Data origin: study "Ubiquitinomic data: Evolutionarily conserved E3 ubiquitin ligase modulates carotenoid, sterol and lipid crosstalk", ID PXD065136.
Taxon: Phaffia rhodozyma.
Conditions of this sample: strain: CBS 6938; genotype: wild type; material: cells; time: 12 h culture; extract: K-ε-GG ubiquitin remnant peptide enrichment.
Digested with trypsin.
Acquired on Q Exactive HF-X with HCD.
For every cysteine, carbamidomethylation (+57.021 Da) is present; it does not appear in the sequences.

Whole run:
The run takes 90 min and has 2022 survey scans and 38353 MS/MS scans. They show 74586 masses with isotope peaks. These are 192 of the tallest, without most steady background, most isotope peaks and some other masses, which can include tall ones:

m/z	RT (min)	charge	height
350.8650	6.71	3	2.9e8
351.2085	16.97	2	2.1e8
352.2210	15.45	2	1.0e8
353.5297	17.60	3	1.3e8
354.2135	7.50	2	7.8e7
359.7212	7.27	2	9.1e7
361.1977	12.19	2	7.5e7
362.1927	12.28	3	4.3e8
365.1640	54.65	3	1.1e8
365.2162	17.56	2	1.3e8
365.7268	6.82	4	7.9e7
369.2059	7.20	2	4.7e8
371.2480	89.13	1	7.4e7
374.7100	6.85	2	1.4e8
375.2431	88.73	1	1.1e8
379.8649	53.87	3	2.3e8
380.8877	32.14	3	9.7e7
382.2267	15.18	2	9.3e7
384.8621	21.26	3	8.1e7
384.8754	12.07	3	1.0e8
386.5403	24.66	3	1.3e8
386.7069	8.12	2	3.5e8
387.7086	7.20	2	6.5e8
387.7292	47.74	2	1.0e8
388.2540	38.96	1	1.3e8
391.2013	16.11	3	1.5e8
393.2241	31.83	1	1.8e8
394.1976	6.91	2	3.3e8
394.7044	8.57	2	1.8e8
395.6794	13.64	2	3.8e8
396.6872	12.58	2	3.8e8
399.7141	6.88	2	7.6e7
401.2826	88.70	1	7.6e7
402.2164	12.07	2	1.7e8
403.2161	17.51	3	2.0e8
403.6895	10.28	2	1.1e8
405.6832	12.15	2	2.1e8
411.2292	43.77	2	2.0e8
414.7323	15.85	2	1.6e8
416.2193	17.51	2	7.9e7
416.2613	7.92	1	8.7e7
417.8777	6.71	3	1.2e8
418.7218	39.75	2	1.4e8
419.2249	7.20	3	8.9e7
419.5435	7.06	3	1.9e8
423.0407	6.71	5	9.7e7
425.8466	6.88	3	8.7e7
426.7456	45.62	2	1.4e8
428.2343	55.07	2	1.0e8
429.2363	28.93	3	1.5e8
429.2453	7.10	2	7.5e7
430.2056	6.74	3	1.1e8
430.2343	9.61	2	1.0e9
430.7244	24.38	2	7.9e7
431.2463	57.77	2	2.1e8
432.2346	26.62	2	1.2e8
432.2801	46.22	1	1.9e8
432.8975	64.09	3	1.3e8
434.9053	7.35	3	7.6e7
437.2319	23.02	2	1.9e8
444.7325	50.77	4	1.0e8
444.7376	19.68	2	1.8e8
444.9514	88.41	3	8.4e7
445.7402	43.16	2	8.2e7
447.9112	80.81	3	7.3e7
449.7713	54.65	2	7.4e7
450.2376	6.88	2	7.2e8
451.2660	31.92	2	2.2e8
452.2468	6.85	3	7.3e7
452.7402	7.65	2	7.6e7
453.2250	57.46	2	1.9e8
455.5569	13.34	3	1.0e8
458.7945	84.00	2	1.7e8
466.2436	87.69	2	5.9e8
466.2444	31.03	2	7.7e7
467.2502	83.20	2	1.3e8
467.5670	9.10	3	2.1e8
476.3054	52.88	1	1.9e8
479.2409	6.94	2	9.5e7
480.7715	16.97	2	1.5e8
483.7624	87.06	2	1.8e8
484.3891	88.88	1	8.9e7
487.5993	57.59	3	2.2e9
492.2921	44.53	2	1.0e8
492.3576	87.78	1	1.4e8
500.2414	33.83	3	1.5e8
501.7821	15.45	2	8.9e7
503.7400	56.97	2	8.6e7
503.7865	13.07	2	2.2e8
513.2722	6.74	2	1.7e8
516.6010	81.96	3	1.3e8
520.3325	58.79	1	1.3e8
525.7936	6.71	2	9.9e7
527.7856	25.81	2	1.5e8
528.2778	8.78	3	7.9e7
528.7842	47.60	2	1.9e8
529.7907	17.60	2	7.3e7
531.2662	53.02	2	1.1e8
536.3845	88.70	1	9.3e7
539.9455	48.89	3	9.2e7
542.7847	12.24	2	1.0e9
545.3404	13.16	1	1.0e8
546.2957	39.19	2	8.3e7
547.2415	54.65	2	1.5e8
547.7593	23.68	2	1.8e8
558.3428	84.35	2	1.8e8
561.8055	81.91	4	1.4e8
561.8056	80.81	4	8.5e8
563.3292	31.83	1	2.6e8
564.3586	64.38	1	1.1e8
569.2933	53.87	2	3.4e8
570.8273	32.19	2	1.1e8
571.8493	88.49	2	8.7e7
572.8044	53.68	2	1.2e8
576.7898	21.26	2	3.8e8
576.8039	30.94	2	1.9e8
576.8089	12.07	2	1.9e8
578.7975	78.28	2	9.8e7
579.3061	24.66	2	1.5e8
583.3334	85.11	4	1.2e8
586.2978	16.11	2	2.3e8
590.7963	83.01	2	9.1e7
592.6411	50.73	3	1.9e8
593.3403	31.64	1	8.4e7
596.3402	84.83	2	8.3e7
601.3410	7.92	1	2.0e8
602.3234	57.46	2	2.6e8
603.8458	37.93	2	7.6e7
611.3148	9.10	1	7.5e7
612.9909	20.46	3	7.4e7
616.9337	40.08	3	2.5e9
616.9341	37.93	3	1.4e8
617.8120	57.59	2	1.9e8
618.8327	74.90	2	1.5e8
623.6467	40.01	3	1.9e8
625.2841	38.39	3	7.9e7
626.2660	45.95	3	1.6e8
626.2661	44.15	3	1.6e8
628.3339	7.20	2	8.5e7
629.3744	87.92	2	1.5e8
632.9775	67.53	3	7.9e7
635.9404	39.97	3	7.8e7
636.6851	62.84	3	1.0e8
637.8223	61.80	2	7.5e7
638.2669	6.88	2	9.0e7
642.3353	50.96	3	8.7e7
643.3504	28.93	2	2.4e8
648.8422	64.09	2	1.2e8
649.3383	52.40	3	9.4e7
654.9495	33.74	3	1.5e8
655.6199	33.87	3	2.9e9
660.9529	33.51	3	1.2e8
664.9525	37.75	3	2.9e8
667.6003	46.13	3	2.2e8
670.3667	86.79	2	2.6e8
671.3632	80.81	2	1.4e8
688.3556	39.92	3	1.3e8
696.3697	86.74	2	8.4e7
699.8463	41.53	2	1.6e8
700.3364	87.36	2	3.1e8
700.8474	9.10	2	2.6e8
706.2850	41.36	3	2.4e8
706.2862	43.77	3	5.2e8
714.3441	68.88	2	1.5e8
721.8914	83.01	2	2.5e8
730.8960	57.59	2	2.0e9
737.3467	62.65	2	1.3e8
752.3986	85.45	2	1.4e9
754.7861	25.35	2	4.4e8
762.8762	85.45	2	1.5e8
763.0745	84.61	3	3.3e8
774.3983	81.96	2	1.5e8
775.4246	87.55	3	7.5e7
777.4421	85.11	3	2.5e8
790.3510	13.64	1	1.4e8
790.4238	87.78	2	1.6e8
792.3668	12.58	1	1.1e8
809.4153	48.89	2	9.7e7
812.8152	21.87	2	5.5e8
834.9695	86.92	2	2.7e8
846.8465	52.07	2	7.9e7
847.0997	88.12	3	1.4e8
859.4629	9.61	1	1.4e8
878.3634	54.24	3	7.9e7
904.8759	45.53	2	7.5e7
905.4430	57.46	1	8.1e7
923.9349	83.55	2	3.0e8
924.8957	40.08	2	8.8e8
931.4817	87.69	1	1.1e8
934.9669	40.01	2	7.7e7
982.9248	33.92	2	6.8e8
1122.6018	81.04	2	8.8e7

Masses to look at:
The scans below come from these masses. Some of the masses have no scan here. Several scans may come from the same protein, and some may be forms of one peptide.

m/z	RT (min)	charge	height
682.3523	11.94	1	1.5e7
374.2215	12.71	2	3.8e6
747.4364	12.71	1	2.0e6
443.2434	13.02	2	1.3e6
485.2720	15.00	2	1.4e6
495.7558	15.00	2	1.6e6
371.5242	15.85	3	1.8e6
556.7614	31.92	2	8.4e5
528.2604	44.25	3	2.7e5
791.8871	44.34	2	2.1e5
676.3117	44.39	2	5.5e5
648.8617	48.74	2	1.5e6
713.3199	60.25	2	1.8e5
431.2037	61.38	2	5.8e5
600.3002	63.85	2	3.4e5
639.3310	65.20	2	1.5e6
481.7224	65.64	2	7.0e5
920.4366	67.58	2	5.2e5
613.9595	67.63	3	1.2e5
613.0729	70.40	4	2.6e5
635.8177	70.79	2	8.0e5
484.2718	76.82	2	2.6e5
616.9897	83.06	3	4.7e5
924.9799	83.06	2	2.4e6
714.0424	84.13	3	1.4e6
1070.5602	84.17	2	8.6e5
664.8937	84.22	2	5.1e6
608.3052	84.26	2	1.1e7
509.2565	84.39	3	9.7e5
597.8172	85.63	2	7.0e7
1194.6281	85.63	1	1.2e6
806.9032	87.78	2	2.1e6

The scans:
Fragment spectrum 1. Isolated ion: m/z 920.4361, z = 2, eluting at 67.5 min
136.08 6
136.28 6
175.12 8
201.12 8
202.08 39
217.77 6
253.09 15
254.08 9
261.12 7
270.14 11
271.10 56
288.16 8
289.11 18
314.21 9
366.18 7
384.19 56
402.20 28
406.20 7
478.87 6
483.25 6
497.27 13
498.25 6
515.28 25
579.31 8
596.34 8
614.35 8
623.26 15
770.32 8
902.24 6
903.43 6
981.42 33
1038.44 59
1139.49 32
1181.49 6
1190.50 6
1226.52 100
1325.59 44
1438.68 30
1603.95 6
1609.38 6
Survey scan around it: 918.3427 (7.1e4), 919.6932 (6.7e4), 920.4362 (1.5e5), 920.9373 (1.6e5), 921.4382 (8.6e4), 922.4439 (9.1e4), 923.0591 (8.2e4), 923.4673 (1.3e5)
Fragment annotation:
175.12 → y1 +R
406.20 → y4 +GSS
623.26 → y6 +GC
770.32 → y7 +F
981.42 → y9 +PN
1038.44 → y10 +G
1139.49 → y11 +T
1226.52 → y12 +S
1325.59 → y13 +V
1438.68 → y14 +L
202.08 → b2 +NS
289.11 → b3 +S
402.20 → b4 +I
515.28 → b5 +L
614.35 → b6 +V
271.10 → b3-H2O
384.19 → b4-H2O
497.27 → b5-H2O
498.25 → b5-NH3
596.34 → b6-H2O
261.12 → a3
201.12 → SI internal
270.14 → SSI-H2O internal
288.16 → SSI internal
314.21 → SIL internal
Match: NSSILVSTGPNFGCGSSR, probability 99%
Protein: 3-isopropylmalate dehydratase (A0A0F7SJE7, Phaffia rhodozyma)

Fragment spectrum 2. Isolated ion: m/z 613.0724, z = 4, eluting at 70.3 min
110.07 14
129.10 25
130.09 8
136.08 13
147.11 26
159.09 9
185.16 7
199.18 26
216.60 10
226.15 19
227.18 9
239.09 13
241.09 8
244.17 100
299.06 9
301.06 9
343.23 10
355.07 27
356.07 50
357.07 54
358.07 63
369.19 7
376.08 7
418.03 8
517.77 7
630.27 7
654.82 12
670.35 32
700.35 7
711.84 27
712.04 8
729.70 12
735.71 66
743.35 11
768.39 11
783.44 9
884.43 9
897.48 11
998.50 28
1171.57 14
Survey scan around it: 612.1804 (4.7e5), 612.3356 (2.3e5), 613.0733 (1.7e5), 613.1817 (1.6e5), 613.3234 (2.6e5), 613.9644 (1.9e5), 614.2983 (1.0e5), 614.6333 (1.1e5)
Fragment annotation:
147.11 → y1 +K
244.17 → y2 +P
369.19 → b3 +RPD
630.27 → b5 +CT
743.35 → b6 +L
1171.57 → b10
654.82 → b11 2+ +H
711.84 → b12 2+ +N
768.39 → b13 2+ +I
735.71 → b19 3+
129.10 → y1-H2O
130.09 → y1-NH3
226.15 → y2-H2O
670.35 → PTSIRD internal
110.07 → imm H
Match: RPDCTLVTLDHNIPTSIRDPK via the M+1 peak, probability 90%
Protein: 3-isopropylmalate dehydratase (A0A0F7SJE7, Phaffia rhodozyma)

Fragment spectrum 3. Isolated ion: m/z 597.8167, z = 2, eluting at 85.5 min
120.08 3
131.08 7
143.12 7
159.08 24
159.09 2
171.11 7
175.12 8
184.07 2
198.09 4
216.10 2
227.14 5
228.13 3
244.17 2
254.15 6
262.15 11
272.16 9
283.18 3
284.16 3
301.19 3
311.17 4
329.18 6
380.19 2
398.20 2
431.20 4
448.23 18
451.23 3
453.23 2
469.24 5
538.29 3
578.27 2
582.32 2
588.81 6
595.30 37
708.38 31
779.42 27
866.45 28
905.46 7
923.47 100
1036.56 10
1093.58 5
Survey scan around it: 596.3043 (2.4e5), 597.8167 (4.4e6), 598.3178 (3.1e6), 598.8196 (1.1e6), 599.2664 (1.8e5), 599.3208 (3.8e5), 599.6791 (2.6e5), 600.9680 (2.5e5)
Fragment annotation:
175.12 → y1 +R
262.15 → y2 +S
448.23 → y3 +W
595.30 → y4 +F
708.38 → y5 +L
779.42 → y6 +A
866.45 → y7 +S
923.47 → y8 +G
1036.56 → y9 +L
1093.58 → y10 +G
159.08 → b2 +TG
272.16 → b3 +L
329.18 → b4 +G
431.20 → y3-NH3
578.27 → y4-NH3
905.46 → y8-H2O
453.23 → y8-H2O 2+
538.29 → y10-H2O 2+
254.15 → b3-H2O
311.17 → b4-H2O
398.20 → b5-H2O
469.24 → b6-H2O
582.32 → b7-H2O
131.08 → a2
244.17 → a3
301.19 → a4
588.81 → p-H2O 2+
143.12 → GL-CO internal
171.11 → GL internal
198.09 → GSA-H2O internal
216.10 → GSA internal
228.13 → GLG internal
120.08 → imm F
159.09 → imm W
Match: TGLGSALFWSR, probability 99%
Protein: 3-isopropylmalate dehydratase (A0A0F7SJE7, Phaffia rhodozyma)

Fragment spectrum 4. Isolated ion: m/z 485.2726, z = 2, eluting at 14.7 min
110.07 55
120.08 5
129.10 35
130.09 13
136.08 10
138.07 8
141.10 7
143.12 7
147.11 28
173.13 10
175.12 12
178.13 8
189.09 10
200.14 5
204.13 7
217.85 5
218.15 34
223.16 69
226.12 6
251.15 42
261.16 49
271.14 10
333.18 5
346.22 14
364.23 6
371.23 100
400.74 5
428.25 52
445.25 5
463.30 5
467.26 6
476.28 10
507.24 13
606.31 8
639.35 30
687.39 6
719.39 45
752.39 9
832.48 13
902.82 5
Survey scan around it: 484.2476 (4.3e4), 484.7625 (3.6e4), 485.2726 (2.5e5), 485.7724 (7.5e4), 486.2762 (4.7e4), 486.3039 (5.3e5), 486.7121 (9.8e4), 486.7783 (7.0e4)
Fragment annotation:
147.11 → y1 +K
218.15 → y2 +A
333.18 → y3 +D
507.24 → y5 +SS
606.31 → y6 +V
719.39 → y7 +L
832.48 → y8 +I
251.15 → b2 +HI
364.23 → b3 +L
463.30 → b4 +V
752.39 → b7 +SSD
129.10 → y1-H2O
130.09 → y1-NH3
200.14 → y2-H2O
346.22 → b3-H2O
223.16 → a2
110.07 → imm H
Match: HILVSSDAK, probability 99%
Protein: WD40/YVTN repeat-like-containing domain (A0A0F7SMG3, Phaffia rhodozyma)

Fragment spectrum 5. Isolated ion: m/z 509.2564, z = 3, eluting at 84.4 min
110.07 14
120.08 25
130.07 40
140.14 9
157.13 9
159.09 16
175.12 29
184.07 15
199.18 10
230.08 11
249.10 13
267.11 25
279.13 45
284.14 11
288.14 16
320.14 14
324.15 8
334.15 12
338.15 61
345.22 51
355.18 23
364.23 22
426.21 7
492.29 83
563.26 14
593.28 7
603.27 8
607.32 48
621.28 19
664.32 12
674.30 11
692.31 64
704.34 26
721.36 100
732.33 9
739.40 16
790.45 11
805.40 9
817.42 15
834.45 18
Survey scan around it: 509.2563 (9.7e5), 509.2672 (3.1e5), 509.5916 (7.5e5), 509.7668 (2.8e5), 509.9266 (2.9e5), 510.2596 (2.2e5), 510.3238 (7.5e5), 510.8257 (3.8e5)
Fragment annotation:
175.12 → y1 +R
345.22 → y3 +GI
492.29 → y4 +F
607.32 → y5 +D
721.36 → y6 +N
834.45 → y7 +L
267.11 → b2 +EH
338.15 → b3 +A
621.28 → b5 +PW
692.31 → b6 +A
805.40 → b7 +L
704.34 → y6-NH3
817.42 → y7-NH3
249.10 → b2-H2O
320.14 → b3-H2O
603.27 → b5-H2O
674.30 → b6-H2O
593.28 → a5
664.32 → a6
230.08 → ND internal
284.14 → PW internal
355.18 → APW internal
426.21 → APWA internal
110.07 → imm H
120.08 → imm F
159.09 → imm W
Match: EHAPWALNDFGIR, probability 99%
Protein: 3-isopropylmalate dehydratase (A0A0F7SJE7, Phaffia rhodozyma)

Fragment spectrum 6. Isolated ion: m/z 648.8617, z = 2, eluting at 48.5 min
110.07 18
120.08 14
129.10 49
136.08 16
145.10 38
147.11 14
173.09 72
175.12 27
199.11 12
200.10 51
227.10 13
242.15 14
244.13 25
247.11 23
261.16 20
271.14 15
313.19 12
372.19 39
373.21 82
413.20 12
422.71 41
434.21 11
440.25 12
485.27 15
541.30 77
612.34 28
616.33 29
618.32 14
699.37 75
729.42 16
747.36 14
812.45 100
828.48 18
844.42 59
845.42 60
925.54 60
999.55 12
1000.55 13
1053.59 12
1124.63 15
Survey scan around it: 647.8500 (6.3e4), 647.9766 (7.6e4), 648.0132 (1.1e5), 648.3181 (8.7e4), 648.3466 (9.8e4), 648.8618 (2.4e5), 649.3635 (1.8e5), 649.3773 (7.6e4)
Fragment annotation:
147.11 → y1 +K
373.21 → y3 +PE
541.30 → y5 +PA
612.34 → y6 +A
699.37 → y7 +S
812.45 → y8 +L
925.54 → y9 +I
1053.59 → y10 +Q
1124.63 → y11 +A
173.09 → b2 +TA
244.13 → b3 +A
372.19 → b4 +Q
485.27 → b5 +I
129.10 → y1-H2O
145.10 → a2
199.11 → PE-CO internal
200.10 → AQ internal
227.10 → PE internal
242.15 → QI internal
271.14 → AAQ internal
313.19 → AQI internal
Match: TAAQILSAPAPEK, probability 99%
Protein: Integral membrane ankyrin-repeat protein Kidins220 (Protein kinase D substrate) (A0A0F7ST31, Phaffia rhodozyma)
Looks chimeric with: TKVDQLVASGVPEDEAKR [z=3] - y1 175.12, y5 618.32, y6 747.36, y7 844.42, b10 999.55

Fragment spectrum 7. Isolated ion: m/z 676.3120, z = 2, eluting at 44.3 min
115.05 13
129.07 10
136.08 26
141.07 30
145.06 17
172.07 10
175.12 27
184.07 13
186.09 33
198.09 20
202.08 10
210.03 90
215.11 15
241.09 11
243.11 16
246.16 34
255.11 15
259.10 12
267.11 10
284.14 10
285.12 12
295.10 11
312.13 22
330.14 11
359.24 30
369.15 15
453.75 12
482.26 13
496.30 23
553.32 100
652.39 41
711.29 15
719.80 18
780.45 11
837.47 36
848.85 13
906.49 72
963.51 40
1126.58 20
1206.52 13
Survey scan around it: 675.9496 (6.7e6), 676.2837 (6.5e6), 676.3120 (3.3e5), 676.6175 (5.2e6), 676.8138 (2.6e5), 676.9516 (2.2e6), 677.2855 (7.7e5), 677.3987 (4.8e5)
Fragment annotation:
175.12 → y1 +R
Match: SMSAQIVEEDSR, probability 25%
Protein: 3-isopropylmalate dehydratase (A0A0F7SJE7, Phaffia rhodozyma), if the peptide is right

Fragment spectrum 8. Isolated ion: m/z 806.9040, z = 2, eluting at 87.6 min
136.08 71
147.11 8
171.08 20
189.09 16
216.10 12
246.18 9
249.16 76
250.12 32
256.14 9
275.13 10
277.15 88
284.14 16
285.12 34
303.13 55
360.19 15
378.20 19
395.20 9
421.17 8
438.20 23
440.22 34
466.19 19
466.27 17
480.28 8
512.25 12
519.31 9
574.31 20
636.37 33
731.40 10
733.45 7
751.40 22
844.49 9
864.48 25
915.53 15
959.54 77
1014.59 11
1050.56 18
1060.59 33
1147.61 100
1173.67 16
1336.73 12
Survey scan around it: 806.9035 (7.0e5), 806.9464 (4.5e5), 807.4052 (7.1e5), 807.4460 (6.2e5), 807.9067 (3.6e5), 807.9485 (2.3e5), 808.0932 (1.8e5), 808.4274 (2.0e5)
Fragment annotation:
147.11 → y1 +K
246.18 → y2 +V
466.27 → y4 +GY
636.37 → y6 +GL
751.40 → y7 +D
864.48 → y8 +L
1050.56 → y9 +W
1147.61 → y10 +P
574.31 → y10 2+
189.09 → b2 +ST
303.13 → b3 +N
466.19 → b4 +Y
171.08 → b2-H2O
285.12 → b3-H2O
275.13 → a3
438.20 → a4
216.10 → TN internal
256.14 → PW-CO internal
284.14 → PW internal
512.25 → PWLD internal
136.08 → imm Y
Match: STNYPWLDGLGYVK, probability 99%
Protein: 3-isopropylmalate dehydratase (A0A0F7SJE7, Phaffia rhodozyma)
Looks chimeric with: YLYLTPETLSTLAK [z=2] - b2 277.15, b3 440.22, y5 519.31, y7 733.45, y9 959.54, y10 1060.59, y11 1173.67, y12 1336.73

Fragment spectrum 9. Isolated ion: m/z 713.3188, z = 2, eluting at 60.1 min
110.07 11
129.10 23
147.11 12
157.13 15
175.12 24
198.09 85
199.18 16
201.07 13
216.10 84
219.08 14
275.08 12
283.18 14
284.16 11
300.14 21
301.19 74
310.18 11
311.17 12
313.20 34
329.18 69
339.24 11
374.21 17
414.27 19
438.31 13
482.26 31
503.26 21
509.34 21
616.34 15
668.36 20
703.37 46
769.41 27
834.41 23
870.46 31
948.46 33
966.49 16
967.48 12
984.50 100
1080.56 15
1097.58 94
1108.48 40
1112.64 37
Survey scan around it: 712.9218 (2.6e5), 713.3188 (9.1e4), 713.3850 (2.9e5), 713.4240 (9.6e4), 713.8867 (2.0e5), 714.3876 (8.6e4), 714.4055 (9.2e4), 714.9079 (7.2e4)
Fragment annotation:
175.12 → y1 +R
374.21 → y4 +AGA
503.26 → y5 +E
616.34 → y6 +I
703.37 → y7 +S
834.41 → y8 +M
948.46 → y9 +N
1108.48 → y10 +C
219.08 → b2 +MS
201.07 → b2-H2O
300.14 → b3-H2O
Match: MSVCNMSIEAGAR, probability 99%
Protein: 3-isopropylmalate dehydratase (A0A0F7SJE7, Phaffia rhodozyma)
Looks chimeric with: GSAIINTTSVTAYK [z=2] - y1 147.11, b3 216.10, y2 310.18, b4 329.18, y4 482.26, y6 668.36, y7 769.41, y8 870.46, y9 984.50, y10 1097.58

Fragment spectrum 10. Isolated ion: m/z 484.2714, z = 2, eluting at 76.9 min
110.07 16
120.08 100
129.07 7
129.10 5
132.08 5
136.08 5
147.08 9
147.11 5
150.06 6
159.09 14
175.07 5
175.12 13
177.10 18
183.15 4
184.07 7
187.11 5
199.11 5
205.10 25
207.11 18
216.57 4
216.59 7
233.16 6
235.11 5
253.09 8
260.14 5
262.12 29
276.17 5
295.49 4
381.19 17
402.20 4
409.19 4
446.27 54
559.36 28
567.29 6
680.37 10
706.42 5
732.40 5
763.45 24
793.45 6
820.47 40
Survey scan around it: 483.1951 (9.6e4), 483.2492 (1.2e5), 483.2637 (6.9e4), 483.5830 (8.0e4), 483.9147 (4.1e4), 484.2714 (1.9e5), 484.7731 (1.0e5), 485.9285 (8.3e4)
Fragment annotation:
175.12 → y1 +R
276.17 → y2 +T
446.27 → y4 +GI
559.36 → y5 +I
706.42 → y6 +F
763.45 → y7 +G
820.47 → y8 +G
205.10 → b2 +FG
262.12 → b3 +G
409.19 → b4 +F
177.10 → a2
381.19 → a4
120.08 → imm F
Match: FGGFIGITR, probability 99%
Protein: Uncharacterized protein (A0A0F7SR94, Phaffia rhodozyma)

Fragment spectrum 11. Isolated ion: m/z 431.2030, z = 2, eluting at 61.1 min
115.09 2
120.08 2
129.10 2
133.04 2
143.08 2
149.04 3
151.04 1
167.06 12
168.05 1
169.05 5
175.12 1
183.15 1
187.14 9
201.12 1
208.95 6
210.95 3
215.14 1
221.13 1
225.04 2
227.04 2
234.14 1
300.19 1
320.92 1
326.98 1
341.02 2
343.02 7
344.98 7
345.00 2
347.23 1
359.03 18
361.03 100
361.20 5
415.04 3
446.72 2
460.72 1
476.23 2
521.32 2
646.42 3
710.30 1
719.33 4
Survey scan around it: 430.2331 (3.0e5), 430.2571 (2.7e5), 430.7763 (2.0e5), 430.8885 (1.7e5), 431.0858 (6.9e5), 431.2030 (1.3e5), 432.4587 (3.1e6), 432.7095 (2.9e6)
Fragment annotation:
175.12 → y1 +R
361.20 → y2 +W
476.23 → y3 +D
719.33 → y5 +GW
143.08 → b2 +AA
115.09 → a2
Match: AAGWDWR, probability 90%
Protein: 3-isopropylmalate dehydratase (A0A0F7SJE7, Phaffia rhodozyma)

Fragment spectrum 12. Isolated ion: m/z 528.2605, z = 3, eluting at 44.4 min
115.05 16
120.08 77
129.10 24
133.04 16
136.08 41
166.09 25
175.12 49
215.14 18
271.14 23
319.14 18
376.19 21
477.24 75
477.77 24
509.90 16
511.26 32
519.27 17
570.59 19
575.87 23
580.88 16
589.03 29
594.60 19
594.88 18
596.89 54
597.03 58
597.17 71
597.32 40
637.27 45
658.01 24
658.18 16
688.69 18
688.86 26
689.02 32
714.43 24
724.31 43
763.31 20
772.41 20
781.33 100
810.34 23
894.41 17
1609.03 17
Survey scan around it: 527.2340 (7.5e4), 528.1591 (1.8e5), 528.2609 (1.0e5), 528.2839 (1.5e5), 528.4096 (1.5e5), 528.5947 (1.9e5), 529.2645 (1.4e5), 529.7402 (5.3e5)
Fragment annotation:
175.12 → y1 +R
376.19 → y3 +NS
477.24 → y4 +T
637.27 → y5 +C
319.14 → y5 2+
724.31 → y6 +S
781.33 → y7 +G
894.41 → y8 +L
763.31 → y7-H2O
120.08 → imm F
133.04 → imm C(cam)
Match: IDK(gg)AFLGSCTNSR, probability 99%
Protein: 3-isopropylmalate dehydratase (A0A0F7SJE7, Phaffia rhodozyma)

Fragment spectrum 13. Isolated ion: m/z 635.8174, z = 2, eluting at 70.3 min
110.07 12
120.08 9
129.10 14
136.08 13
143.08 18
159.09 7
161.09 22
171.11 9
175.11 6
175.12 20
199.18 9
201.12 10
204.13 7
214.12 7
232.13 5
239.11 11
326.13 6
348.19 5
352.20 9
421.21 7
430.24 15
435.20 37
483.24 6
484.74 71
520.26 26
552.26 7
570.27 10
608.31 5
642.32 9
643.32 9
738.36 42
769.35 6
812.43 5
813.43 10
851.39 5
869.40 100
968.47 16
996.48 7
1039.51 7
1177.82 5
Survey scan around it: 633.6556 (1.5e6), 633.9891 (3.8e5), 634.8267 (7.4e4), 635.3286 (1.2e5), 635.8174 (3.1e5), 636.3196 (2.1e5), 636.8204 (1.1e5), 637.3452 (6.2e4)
Fragment annotation:
161.09 → y2 +AA
232.13 → y3 +A
239.11 → b2 +TH
352.20 → b3 +L
483.24 → b4 +M
570.27 → b5 +S
738.36 → b7 +PA
869.40 → b8 +M
435.20 → b8 2+
968.47 → b9 +V
484.74 → b9 2+
1039.51 → b10 +A
520.26 → b10 2+
143.08 → y2-H2O
214.12 → y3-H2O
552.26 → b5-H2O
851.39 → b8-H2O
171.11 → VA internal
110.07 → imm H
Match: THLMSPAMVAAAA, probability 99%
Protein: 3-isopropylmalate dehydratase (A0A0F7SJE7, Phaffia rhodozyma)

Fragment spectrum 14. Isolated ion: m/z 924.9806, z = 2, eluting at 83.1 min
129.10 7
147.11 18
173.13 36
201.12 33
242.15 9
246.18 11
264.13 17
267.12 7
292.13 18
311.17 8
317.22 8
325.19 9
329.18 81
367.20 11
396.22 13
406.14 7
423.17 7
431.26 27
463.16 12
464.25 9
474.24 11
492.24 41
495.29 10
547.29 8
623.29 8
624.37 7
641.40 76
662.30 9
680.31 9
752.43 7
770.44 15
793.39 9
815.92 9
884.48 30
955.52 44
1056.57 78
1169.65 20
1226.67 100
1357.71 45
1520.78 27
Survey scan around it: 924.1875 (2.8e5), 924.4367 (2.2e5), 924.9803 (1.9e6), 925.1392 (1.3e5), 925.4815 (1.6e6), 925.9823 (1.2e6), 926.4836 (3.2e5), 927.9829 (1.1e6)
Fragment annotation:
147.11 → y1 +K
246.18 → y2 +V
317.22 → y3 +A
431.26 → y4 +N
641.40 → y6 +PI
770.44 → y7 +E
884.48 → y8 +N
955.52 → y9 +A
1056.57 → y10 +T
1169.65 → y11 +L
1226.67 → y12 +G
1357.71 → y13 +M
1520.78 → y14 +Y
201.12 → b2 +SL
329.18 → b3 +Q
492.24 → b4 +Y
623.29 → b5 +M
680.31 → b6 +G
793.39 → b7 +L
129.10 → y1-H2O
624.37 → y6-NH3
752.43 → y7-H2O
815.92 → y15-H2O 2+
311.17 → b3-H2O
474.24 → b4-H2O
662.30 → b6-H2O
173.13 → a2
464.25 → a4
242.15 → LQ internal
264.13 → QY-CO internal
292.13 → QY internal
325.19 → PIN internal
396.22 → PINA internal
423.17 → QYM internal
495.29 → PINAV internal
Match: SLQYMGLTANEPINAVK, probability 99%
Protein: 3-isopropylmalate dehydratase (A0A0F7SJE7, Phaffia rhodozyma)

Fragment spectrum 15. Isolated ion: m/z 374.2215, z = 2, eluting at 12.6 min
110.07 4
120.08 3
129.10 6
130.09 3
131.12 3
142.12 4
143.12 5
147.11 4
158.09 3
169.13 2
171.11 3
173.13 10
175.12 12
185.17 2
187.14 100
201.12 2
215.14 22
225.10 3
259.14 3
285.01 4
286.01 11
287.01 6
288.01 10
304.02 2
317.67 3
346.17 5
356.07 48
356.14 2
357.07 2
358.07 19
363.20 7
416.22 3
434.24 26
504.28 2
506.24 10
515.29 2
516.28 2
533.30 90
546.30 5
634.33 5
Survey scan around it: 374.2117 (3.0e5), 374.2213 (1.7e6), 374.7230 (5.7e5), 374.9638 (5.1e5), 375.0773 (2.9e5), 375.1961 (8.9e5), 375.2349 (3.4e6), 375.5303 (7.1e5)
Fragment annotation:
175.12 → y1 +R
363.20 → y3 +ST
434.24 → y4 +A
533.30 → y5 +V
215.14 → b2 +TI
158.09 → y1-NH3
259.14 → y2-NH3
346.17 → y3-NH3
416.22 → y4-H2O
515.29 → y5-H2O
516.28 → y5-NH3
187.14 → a2
143.12 → VA-CO internal
171.11 → VA internal
Match: TIVASTR, probability 95%
Protein: WD40/YVTN repeat-like-containing domain (A0A0F7SMG3, Phaffia rhodozyma)

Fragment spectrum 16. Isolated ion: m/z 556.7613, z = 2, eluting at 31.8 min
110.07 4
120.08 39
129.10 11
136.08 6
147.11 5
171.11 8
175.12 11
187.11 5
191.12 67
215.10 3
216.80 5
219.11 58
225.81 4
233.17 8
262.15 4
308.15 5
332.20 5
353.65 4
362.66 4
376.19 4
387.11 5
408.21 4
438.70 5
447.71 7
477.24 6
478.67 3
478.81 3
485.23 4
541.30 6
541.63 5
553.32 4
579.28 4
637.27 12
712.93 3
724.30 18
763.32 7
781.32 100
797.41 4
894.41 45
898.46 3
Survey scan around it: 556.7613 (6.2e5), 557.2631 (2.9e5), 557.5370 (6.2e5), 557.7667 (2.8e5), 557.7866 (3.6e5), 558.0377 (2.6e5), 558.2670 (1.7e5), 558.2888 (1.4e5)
Compared with scan 12, this peptide measures about 470.25 Da lighter. Shared peaks include scan 12's y1, y3, y4, y5, y6, y7 and y8.
Fragment annotation:
175.12 → y1 +R
262.15 → y2 +S
376.19 → y3 +N
477.24 → y4 +T
637.27 → y5 +C
724.30 → y6 +S
362.66 → y6 2+
781.32 → y7 +G
894.41 → y8 +L
447.71 → y8 2+
219.11 → b2 +AF
332.20 → b3 +L
353.65 → y6-H2O 2+
763.32 → y7-H2O
438.70 → y8-H2O 2+
191.12 → a2
171.11 → LG internal
120.08 → imm F
Match: AFLGSCTNSR, probability 99%
Protein: 3-isopropylmalate dehydratase (A0A0F7SJE7, Phaffia rhodozyma)

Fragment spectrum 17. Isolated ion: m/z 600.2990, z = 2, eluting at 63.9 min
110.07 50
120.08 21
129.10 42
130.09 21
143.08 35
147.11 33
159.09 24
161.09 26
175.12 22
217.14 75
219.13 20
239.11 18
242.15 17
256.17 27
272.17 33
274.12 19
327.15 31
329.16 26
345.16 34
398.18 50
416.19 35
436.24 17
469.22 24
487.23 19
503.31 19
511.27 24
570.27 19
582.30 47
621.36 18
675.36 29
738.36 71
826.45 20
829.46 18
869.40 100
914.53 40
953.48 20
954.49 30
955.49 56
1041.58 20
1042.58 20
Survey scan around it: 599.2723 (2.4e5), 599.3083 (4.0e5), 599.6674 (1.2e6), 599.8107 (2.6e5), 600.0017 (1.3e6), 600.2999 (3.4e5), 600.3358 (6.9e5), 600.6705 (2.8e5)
Relative to scan 13, the neutral mass is about 71.04 Da lighter. Recurring here: scan 13's b2, b5, b7, b8 and y2.
Fragment annotation:
161.09 → y2 +AA
239.11 → b2 +TH
570.27 → b5 +LMS
738.36 → b7 +PA
869.40 → b8 +M
143.08 → y2-H2O
242.15 → VAA internal
110.07 → imm H
Match: THLMSPAMVAAA, probability 80%
Protein: 3-isopropylmalate dehydratase (A0A0F7SJE7, Phaffia rhodozyma), if the peptide is right

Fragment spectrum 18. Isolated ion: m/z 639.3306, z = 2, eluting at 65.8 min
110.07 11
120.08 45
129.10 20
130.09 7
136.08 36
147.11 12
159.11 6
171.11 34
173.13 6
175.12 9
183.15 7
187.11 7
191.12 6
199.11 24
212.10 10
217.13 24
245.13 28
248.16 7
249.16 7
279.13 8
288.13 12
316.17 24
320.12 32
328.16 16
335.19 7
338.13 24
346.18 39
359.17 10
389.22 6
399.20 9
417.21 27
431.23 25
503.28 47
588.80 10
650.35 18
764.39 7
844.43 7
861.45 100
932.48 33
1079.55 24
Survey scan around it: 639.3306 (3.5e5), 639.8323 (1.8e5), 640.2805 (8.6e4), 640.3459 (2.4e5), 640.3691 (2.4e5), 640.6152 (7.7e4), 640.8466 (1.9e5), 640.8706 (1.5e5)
Fragment annotation:
147.11 → y1 +K
248.16 → y2 +T
335.19 → y3 +S
503.28 → y5 +PA
650.35 → y6 +F
764.39 → y7 +N
861.45 → y8 +P
431.23 → y8 2+
932.48 → y9 +A
1079.55 → y10 +F
588.80 → y11 2+ +P
199.11 → b2 +TP
346.18 → b3 +F
417.21 → b4 +A
129.10 → y1-H2O
130.09 → y1-NH3
844.43 → y8-NH3
328.16 → b3-H2O
399.20 → b4-H2O
171.11 → a2
389.22 → a4
212.10 → PN internal
217.13 → PF-CO internal
245.13 → PF internal
316.17 → PFA internal
359.17 → PNF internal
120.08 → imm F
Match: TPFAPNFPASTK, probability 99%
Protein: Integral membrane ankyrin-repeat protein Kidins220 (Protein kinase D substrate) (A0A0F7ST31, Phaffia rhodozyma)

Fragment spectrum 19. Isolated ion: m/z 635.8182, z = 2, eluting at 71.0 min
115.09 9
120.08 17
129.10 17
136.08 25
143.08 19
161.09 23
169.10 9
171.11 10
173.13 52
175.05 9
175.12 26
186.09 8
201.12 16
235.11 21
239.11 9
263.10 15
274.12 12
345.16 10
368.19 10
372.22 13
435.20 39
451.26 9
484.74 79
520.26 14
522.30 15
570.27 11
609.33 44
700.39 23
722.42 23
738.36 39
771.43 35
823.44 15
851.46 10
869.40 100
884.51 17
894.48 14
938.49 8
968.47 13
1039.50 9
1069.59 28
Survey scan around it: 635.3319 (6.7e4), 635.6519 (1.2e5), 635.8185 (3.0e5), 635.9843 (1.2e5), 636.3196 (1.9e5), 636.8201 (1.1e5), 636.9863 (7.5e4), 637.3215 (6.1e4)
The same precursor as scan 13. Recurring here: scan 13's b7, b8, b8 2+, b9, b9 2+, b10, b10 2+ and y2.
Fragment annotation:
161.09 → y2 +AA
239.11 → b2 +TH
570.27 → b5 +LMS
738.36 → b7 +PA
869.40 → b8 +M
435.20 → b8 2+
968.47 → b9 +V
484.74 → b9 2+
1039.50 → b10 +A
520.26 → b10 2+
143.08 → y2-H2O
Match: THLMSPAMVAAAA, probability 99%
Protein: 3-isopropylmalate dehydratase (A0A0F7SJE7, Phaffia rhodozyma)

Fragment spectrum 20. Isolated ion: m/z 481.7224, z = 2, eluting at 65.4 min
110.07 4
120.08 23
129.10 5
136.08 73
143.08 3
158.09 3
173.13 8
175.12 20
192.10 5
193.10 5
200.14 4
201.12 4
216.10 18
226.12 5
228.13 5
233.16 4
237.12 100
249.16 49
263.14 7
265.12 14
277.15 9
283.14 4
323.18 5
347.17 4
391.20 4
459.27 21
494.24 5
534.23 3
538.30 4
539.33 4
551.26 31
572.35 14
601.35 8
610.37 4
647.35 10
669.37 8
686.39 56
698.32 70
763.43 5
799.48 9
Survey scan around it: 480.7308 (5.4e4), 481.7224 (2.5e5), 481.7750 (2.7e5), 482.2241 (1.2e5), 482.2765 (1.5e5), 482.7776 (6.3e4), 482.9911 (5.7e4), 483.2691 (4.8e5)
Fragment annotation:
175.12 → y1 +R
347.17 → y3 +GD
494.24 → y4 +F
551.26 → y5 +G
698.32 → y6 +F
265.12 → b2 +TY
158.09 → y1-NH3
534.23 → y5-NH3
237.12 → a2
120.08 → imm F
136.08 → imm Y
Match: TYFGFGDR, probability 99%
Protein: 3-isopropylmalate dehydratase (A0A0F7SJE7, Phaffia rhodozyma)

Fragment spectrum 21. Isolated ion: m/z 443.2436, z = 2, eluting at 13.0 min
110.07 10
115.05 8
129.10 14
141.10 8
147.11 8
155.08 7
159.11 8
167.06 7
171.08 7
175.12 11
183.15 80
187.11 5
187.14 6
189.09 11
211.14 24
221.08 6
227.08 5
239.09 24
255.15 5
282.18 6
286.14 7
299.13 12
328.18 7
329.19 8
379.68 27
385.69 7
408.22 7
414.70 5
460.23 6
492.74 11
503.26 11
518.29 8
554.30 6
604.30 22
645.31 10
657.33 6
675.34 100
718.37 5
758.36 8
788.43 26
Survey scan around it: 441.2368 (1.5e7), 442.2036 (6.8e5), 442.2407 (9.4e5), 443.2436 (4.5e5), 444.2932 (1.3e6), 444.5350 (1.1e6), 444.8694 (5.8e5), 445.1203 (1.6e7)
Fragment annotation:
175.12 → y1 +R
329.19 → y3 +GP
503.26 → y5 +SS
604.30 → y6 +T
675.34 → y7 +A
788.43 → y8 +I
211.14 → b2 +PI
282.18 → b3 +A
255.15 → y2-NH3
657.33 → y7-H2O
183.15 → a2
155.08 → GP internal
171.08 → TS-H2O internal
189.09 → TS internal
Match: PIATSSGPR, probability 99%
Protein: 3-isopropylmalate dehydratase (A0A0F7SJE7, Phaffia rhodozyma)

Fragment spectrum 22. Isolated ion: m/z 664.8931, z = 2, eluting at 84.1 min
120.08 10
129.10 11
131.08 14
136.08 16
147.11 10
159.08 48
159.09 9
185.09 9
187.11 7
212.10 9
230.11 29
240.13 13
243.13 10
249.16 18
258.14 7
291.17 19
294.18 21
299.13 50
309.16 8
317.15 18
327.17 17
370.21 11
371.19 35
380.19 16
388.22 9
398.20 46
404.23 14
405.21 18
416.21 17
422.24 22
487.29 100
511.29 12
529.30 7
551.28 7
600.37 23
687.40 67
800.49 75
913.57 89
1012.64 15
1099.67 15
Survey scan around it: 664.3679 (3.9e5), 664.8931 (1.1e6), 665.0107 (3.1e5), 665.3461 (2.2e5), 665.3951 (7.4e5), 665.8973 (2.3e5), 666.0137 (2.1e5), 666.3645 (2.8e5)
Fragment annotation:
147.11 → y1 +K
291.17 → y3 +GS
487.29 → y5 +PV
600.37 → y6 +L
687.40 → y7 +S
800.49 → y8 +L
913.57 → y9 +I
1012.64 → y10 +V
1099.67 → y11 +S
159.08 → b2 +SA
230.11 → b3 +A
317.15 → b4 +S
416.21 → b5 +V
529.30 → b6 +I
129.10 → y1-H2O
212.10 → b3-H2O
299.13 → b4-H2O
398.20 → b5-H2O
511.29 → b6-H2O
131.08 → a2
388.22 → a5
187.11 → SV internal
240.13 → ASV-H2O internal
258.14 → ASV internal
Match: SAASVILSLPVGSK, probability 99%
Protein: 3-isopropylmalate dehydratase (A0A0F7SJE7, Phaffia rhodozyma)

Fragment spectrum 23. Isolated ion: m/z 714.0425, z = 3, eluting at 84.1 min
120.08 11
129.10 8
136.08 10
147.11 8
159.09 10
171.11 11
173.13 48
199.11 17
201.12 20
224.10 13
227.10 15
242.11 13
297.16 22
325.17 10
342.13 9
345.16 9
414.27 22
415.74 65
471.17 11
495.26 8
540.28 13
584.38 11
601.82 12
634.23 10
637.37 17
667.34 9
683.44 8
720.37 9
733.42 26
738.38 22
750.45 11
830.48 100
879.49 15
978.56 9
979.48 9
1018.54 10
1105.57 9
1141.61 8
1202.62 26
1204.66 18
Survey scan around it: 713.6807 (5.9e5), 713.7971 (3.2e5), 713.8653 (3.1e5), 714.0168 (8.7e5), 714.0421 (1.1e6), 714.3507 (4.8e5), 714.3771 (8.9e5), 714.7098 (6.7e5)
Fragment annotation:
147.11 → y1 +K
733.42 → y6
830.48 → y7 +P
415.74 → y7 2+
1018.54 → y9 +GM
1105.57 → y10 +S
1202.62 → y11 +P
601.82 → y11 2+
201.12 → b2 +SI
129.10 → y1-H2O
173.13 → a2
171.11 → PT-CO internal
199.11 → PT internal
224.10 → PSG-H2O internal
242.11 → PSG internal
297.16 → PAQ internal
495.26 → PTPAQ internal
540.28 → PAQTAA internal
120.08 → imm F
Match: SIPTPAQTAAPSGMPPFTQLK, probability 90%
Protein: 3-isopropylmalate dehydratase (A0A0F7SJE7, Phaffia rhodozyma)

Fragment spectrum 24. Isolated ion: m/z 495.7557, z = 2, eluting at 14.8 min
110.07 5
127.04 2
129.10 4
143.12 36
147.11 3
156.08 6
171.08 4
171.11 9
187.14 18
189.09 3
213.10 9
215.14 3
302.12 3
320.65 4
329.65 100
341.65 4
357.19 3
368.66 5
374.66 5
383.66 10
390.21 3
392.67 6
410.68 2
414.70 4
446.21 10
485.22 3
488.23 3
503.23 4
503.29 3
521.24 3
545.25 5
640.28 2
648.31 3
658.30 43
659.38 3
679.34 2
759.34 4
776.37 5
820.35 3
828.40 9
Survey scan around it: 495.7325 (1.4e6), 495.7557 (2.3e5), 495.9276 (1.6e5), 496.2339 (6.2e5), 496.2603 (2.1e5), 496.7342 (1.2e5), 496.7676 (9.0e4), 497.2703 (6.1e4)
Fragment annotation:
147.11 → y1 +K
648.31 → y6
776.37 → y7 +Q
215.14 → b2 +TL
129.10 → y1-H2O
759.34 → y7-NH3
187.14 → a2
Match: TLQNNAAMK, probability 90%
Protein: Integral membrane ankyrin-repeat protein Kidins220 (Protein kinase D substrate) (A0A0F7ST31, Phaffia rhodozyma)

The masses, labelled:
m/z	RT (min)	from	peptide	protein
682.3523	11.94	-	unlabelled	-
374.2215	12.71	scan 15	TIVASTR	WD40/YVTN repeat-like-containing domain (A0A0F7SMG3)
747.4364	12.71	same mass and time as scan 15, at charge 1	TIVASTR	WD40/YVTN repeat-like-containing domain (A0A0F7SMG3)
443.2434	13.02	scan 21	PIATSSGPR	3-isopropylmalate dehydratase (A0A0F7SJE7)
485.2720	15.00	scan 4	HILVSSDAK	WD40/YVTN repeat-like-containing domain (A0A0F7SMG3)
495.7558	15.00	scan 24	TLQNNAAMK	Integral membrane ankyrin-repeat protein Kidins220 (Protein kinase D substrate) (A0A0F7ST31)
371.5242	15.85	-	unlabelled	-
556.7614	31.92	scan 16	AFLGSCTNSR	3-isopropylmalate dehydratase (A0A0F7SJE7)
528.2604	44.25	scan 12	IDK(gg)AFLGSCTNSR	3-isopropylmalate dehydratase (A0A0F7SJE7)
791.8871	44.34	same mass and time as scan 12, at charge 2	IDK(gg)AFLGSCTNSR	3-isopropylmalate dehydratase (A0A0F7SJE7)
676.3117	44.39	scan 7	SMSAQIVEEDSR (only a guess)	3-isopropylmalate dehydratase (A0A0F7SJE7), if the peptide is right
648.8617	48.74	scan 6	TAAQILSAPAPEK	Integral membrane ankyrin-repeat protein Kidins220 (Protein kinase D substrate) (A0A0F7ST31)
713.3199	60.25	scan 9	MSVCNMSIEAGAR	3-isopropylmalate dehydratase (A0A0F7SJE7)
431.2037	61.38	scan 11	AAGWDWR	3-isopropylmalate dehydratase (A0A0F7SJE7)
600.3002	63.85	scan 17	THLMSPAMVAAA (uncertain)	3-isopropylmalate dehydratase (A0A0F7SJE7), if the peptide is right
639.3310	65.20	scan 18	TPFAPNFPASTK	Integral membrane ankyrin-repeat protein Kidins220 (Protein kinase D substrate) (A0A0F7ST31)
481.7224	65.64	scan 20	TYFGFGDR	3-isopropylmalate dehydratase (A0A0F7SJE7)
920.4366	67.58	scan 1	NSSILVSTGPNFGCGSSR	3-isopropylmalate dehydratase (A0A0F7SJE7)
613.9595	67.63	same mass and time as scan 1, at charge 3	NSSILVSTGPNFGCGSSR	3-isopropylmalate dehydratase (A0A0F7SJE7)
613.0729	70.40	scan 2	RPDCTLVTLDHNIPTSIRDPK via the M+1 peak	3-isopropylmalate dehydratase (A0A0F7SJE7)
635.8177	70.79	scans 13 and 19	THLMSPAMVAAAA	3-isopropylmalate dehydratase (A0A0F7SJE7)
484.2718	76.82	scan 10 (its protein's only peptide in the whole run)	FGGFIGITR	Uncharacterized protein (A0A0F7SR94) (rests on one peptide)
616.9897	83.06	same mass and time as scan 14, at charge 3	SLQYMGLTANEPINAVK	3-isopropylmalate dehydratase (A0A0F7SJE7)
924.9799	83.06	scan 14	SLQYMGLTANEPINAVK	3-isopropylmalate dehydratase (A0A0F7SJE7)
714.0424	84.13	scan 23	SIPTPAQTAAPSGMPPFTQLK	3-isopropylmalate dehydratase (A0A0F7SJE7)
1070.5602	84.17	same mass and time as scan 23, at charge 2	SIPTPAQTAAPSGMPPFTQLK	3-isopropylmalate dehydratase (A0A0F7SJE7)
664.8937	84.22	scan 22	SAASVILSLPVGSK	3-isopropylmalate dehydratase (A0A0F7SJE7)
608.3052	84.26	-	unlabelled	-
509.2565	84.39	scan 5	EHAPWALNDFGIR	3-isopropylmalate dehydratase (A0A0F7SJE7)
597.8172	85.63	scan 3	TGLGSALFWSR	3-isopropylmalate dehydratase (A0A0F7SJE7)
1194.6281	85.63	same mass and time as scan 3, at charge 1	TGLGSALFWSR	3-isopropylmalate dehydratase (A0A0F7SJE7)
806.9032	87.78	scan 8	STNYPWLDGLGYVK	3-isopropylmalate dehydratase (A0A0F7SJE7)

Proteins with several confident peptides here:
- Scans 1, 2, 3, 5, 8, 9, 11, 12, 13, 14, 16, 19, 20, 21, 22 and 23: 15 peptides of 3-isopropylmalate dehydratase (A0A0F7SJE7, Phaffia rhodozyma). These scans cover residues 2-10, 59-79, 108-115, 229-241, 335-364, 370-383, 414-420, 459-471, 528-548, 576-586, 607-637 and 734-747 of its 768 residues. Scans 7 and 17 may belong here too.
- Scans 4 and 15: 2 peptides of WD40/YVTN repeat-like-containing domain (A0A0F7SMG3, Phaffia rhodozyma). These scans cover residues 212-220 and 282-288 of its 376 residues.
- Scans 6, 18 and 24: 3 peptides of Integral membrane ankyrin-repeat protein Kidins220 (Protein kinase D substrate) (A0A0F7ST31, Phaffia rhodozyma). These scans cover residues 572-592 and 795-807 of its 903 residues.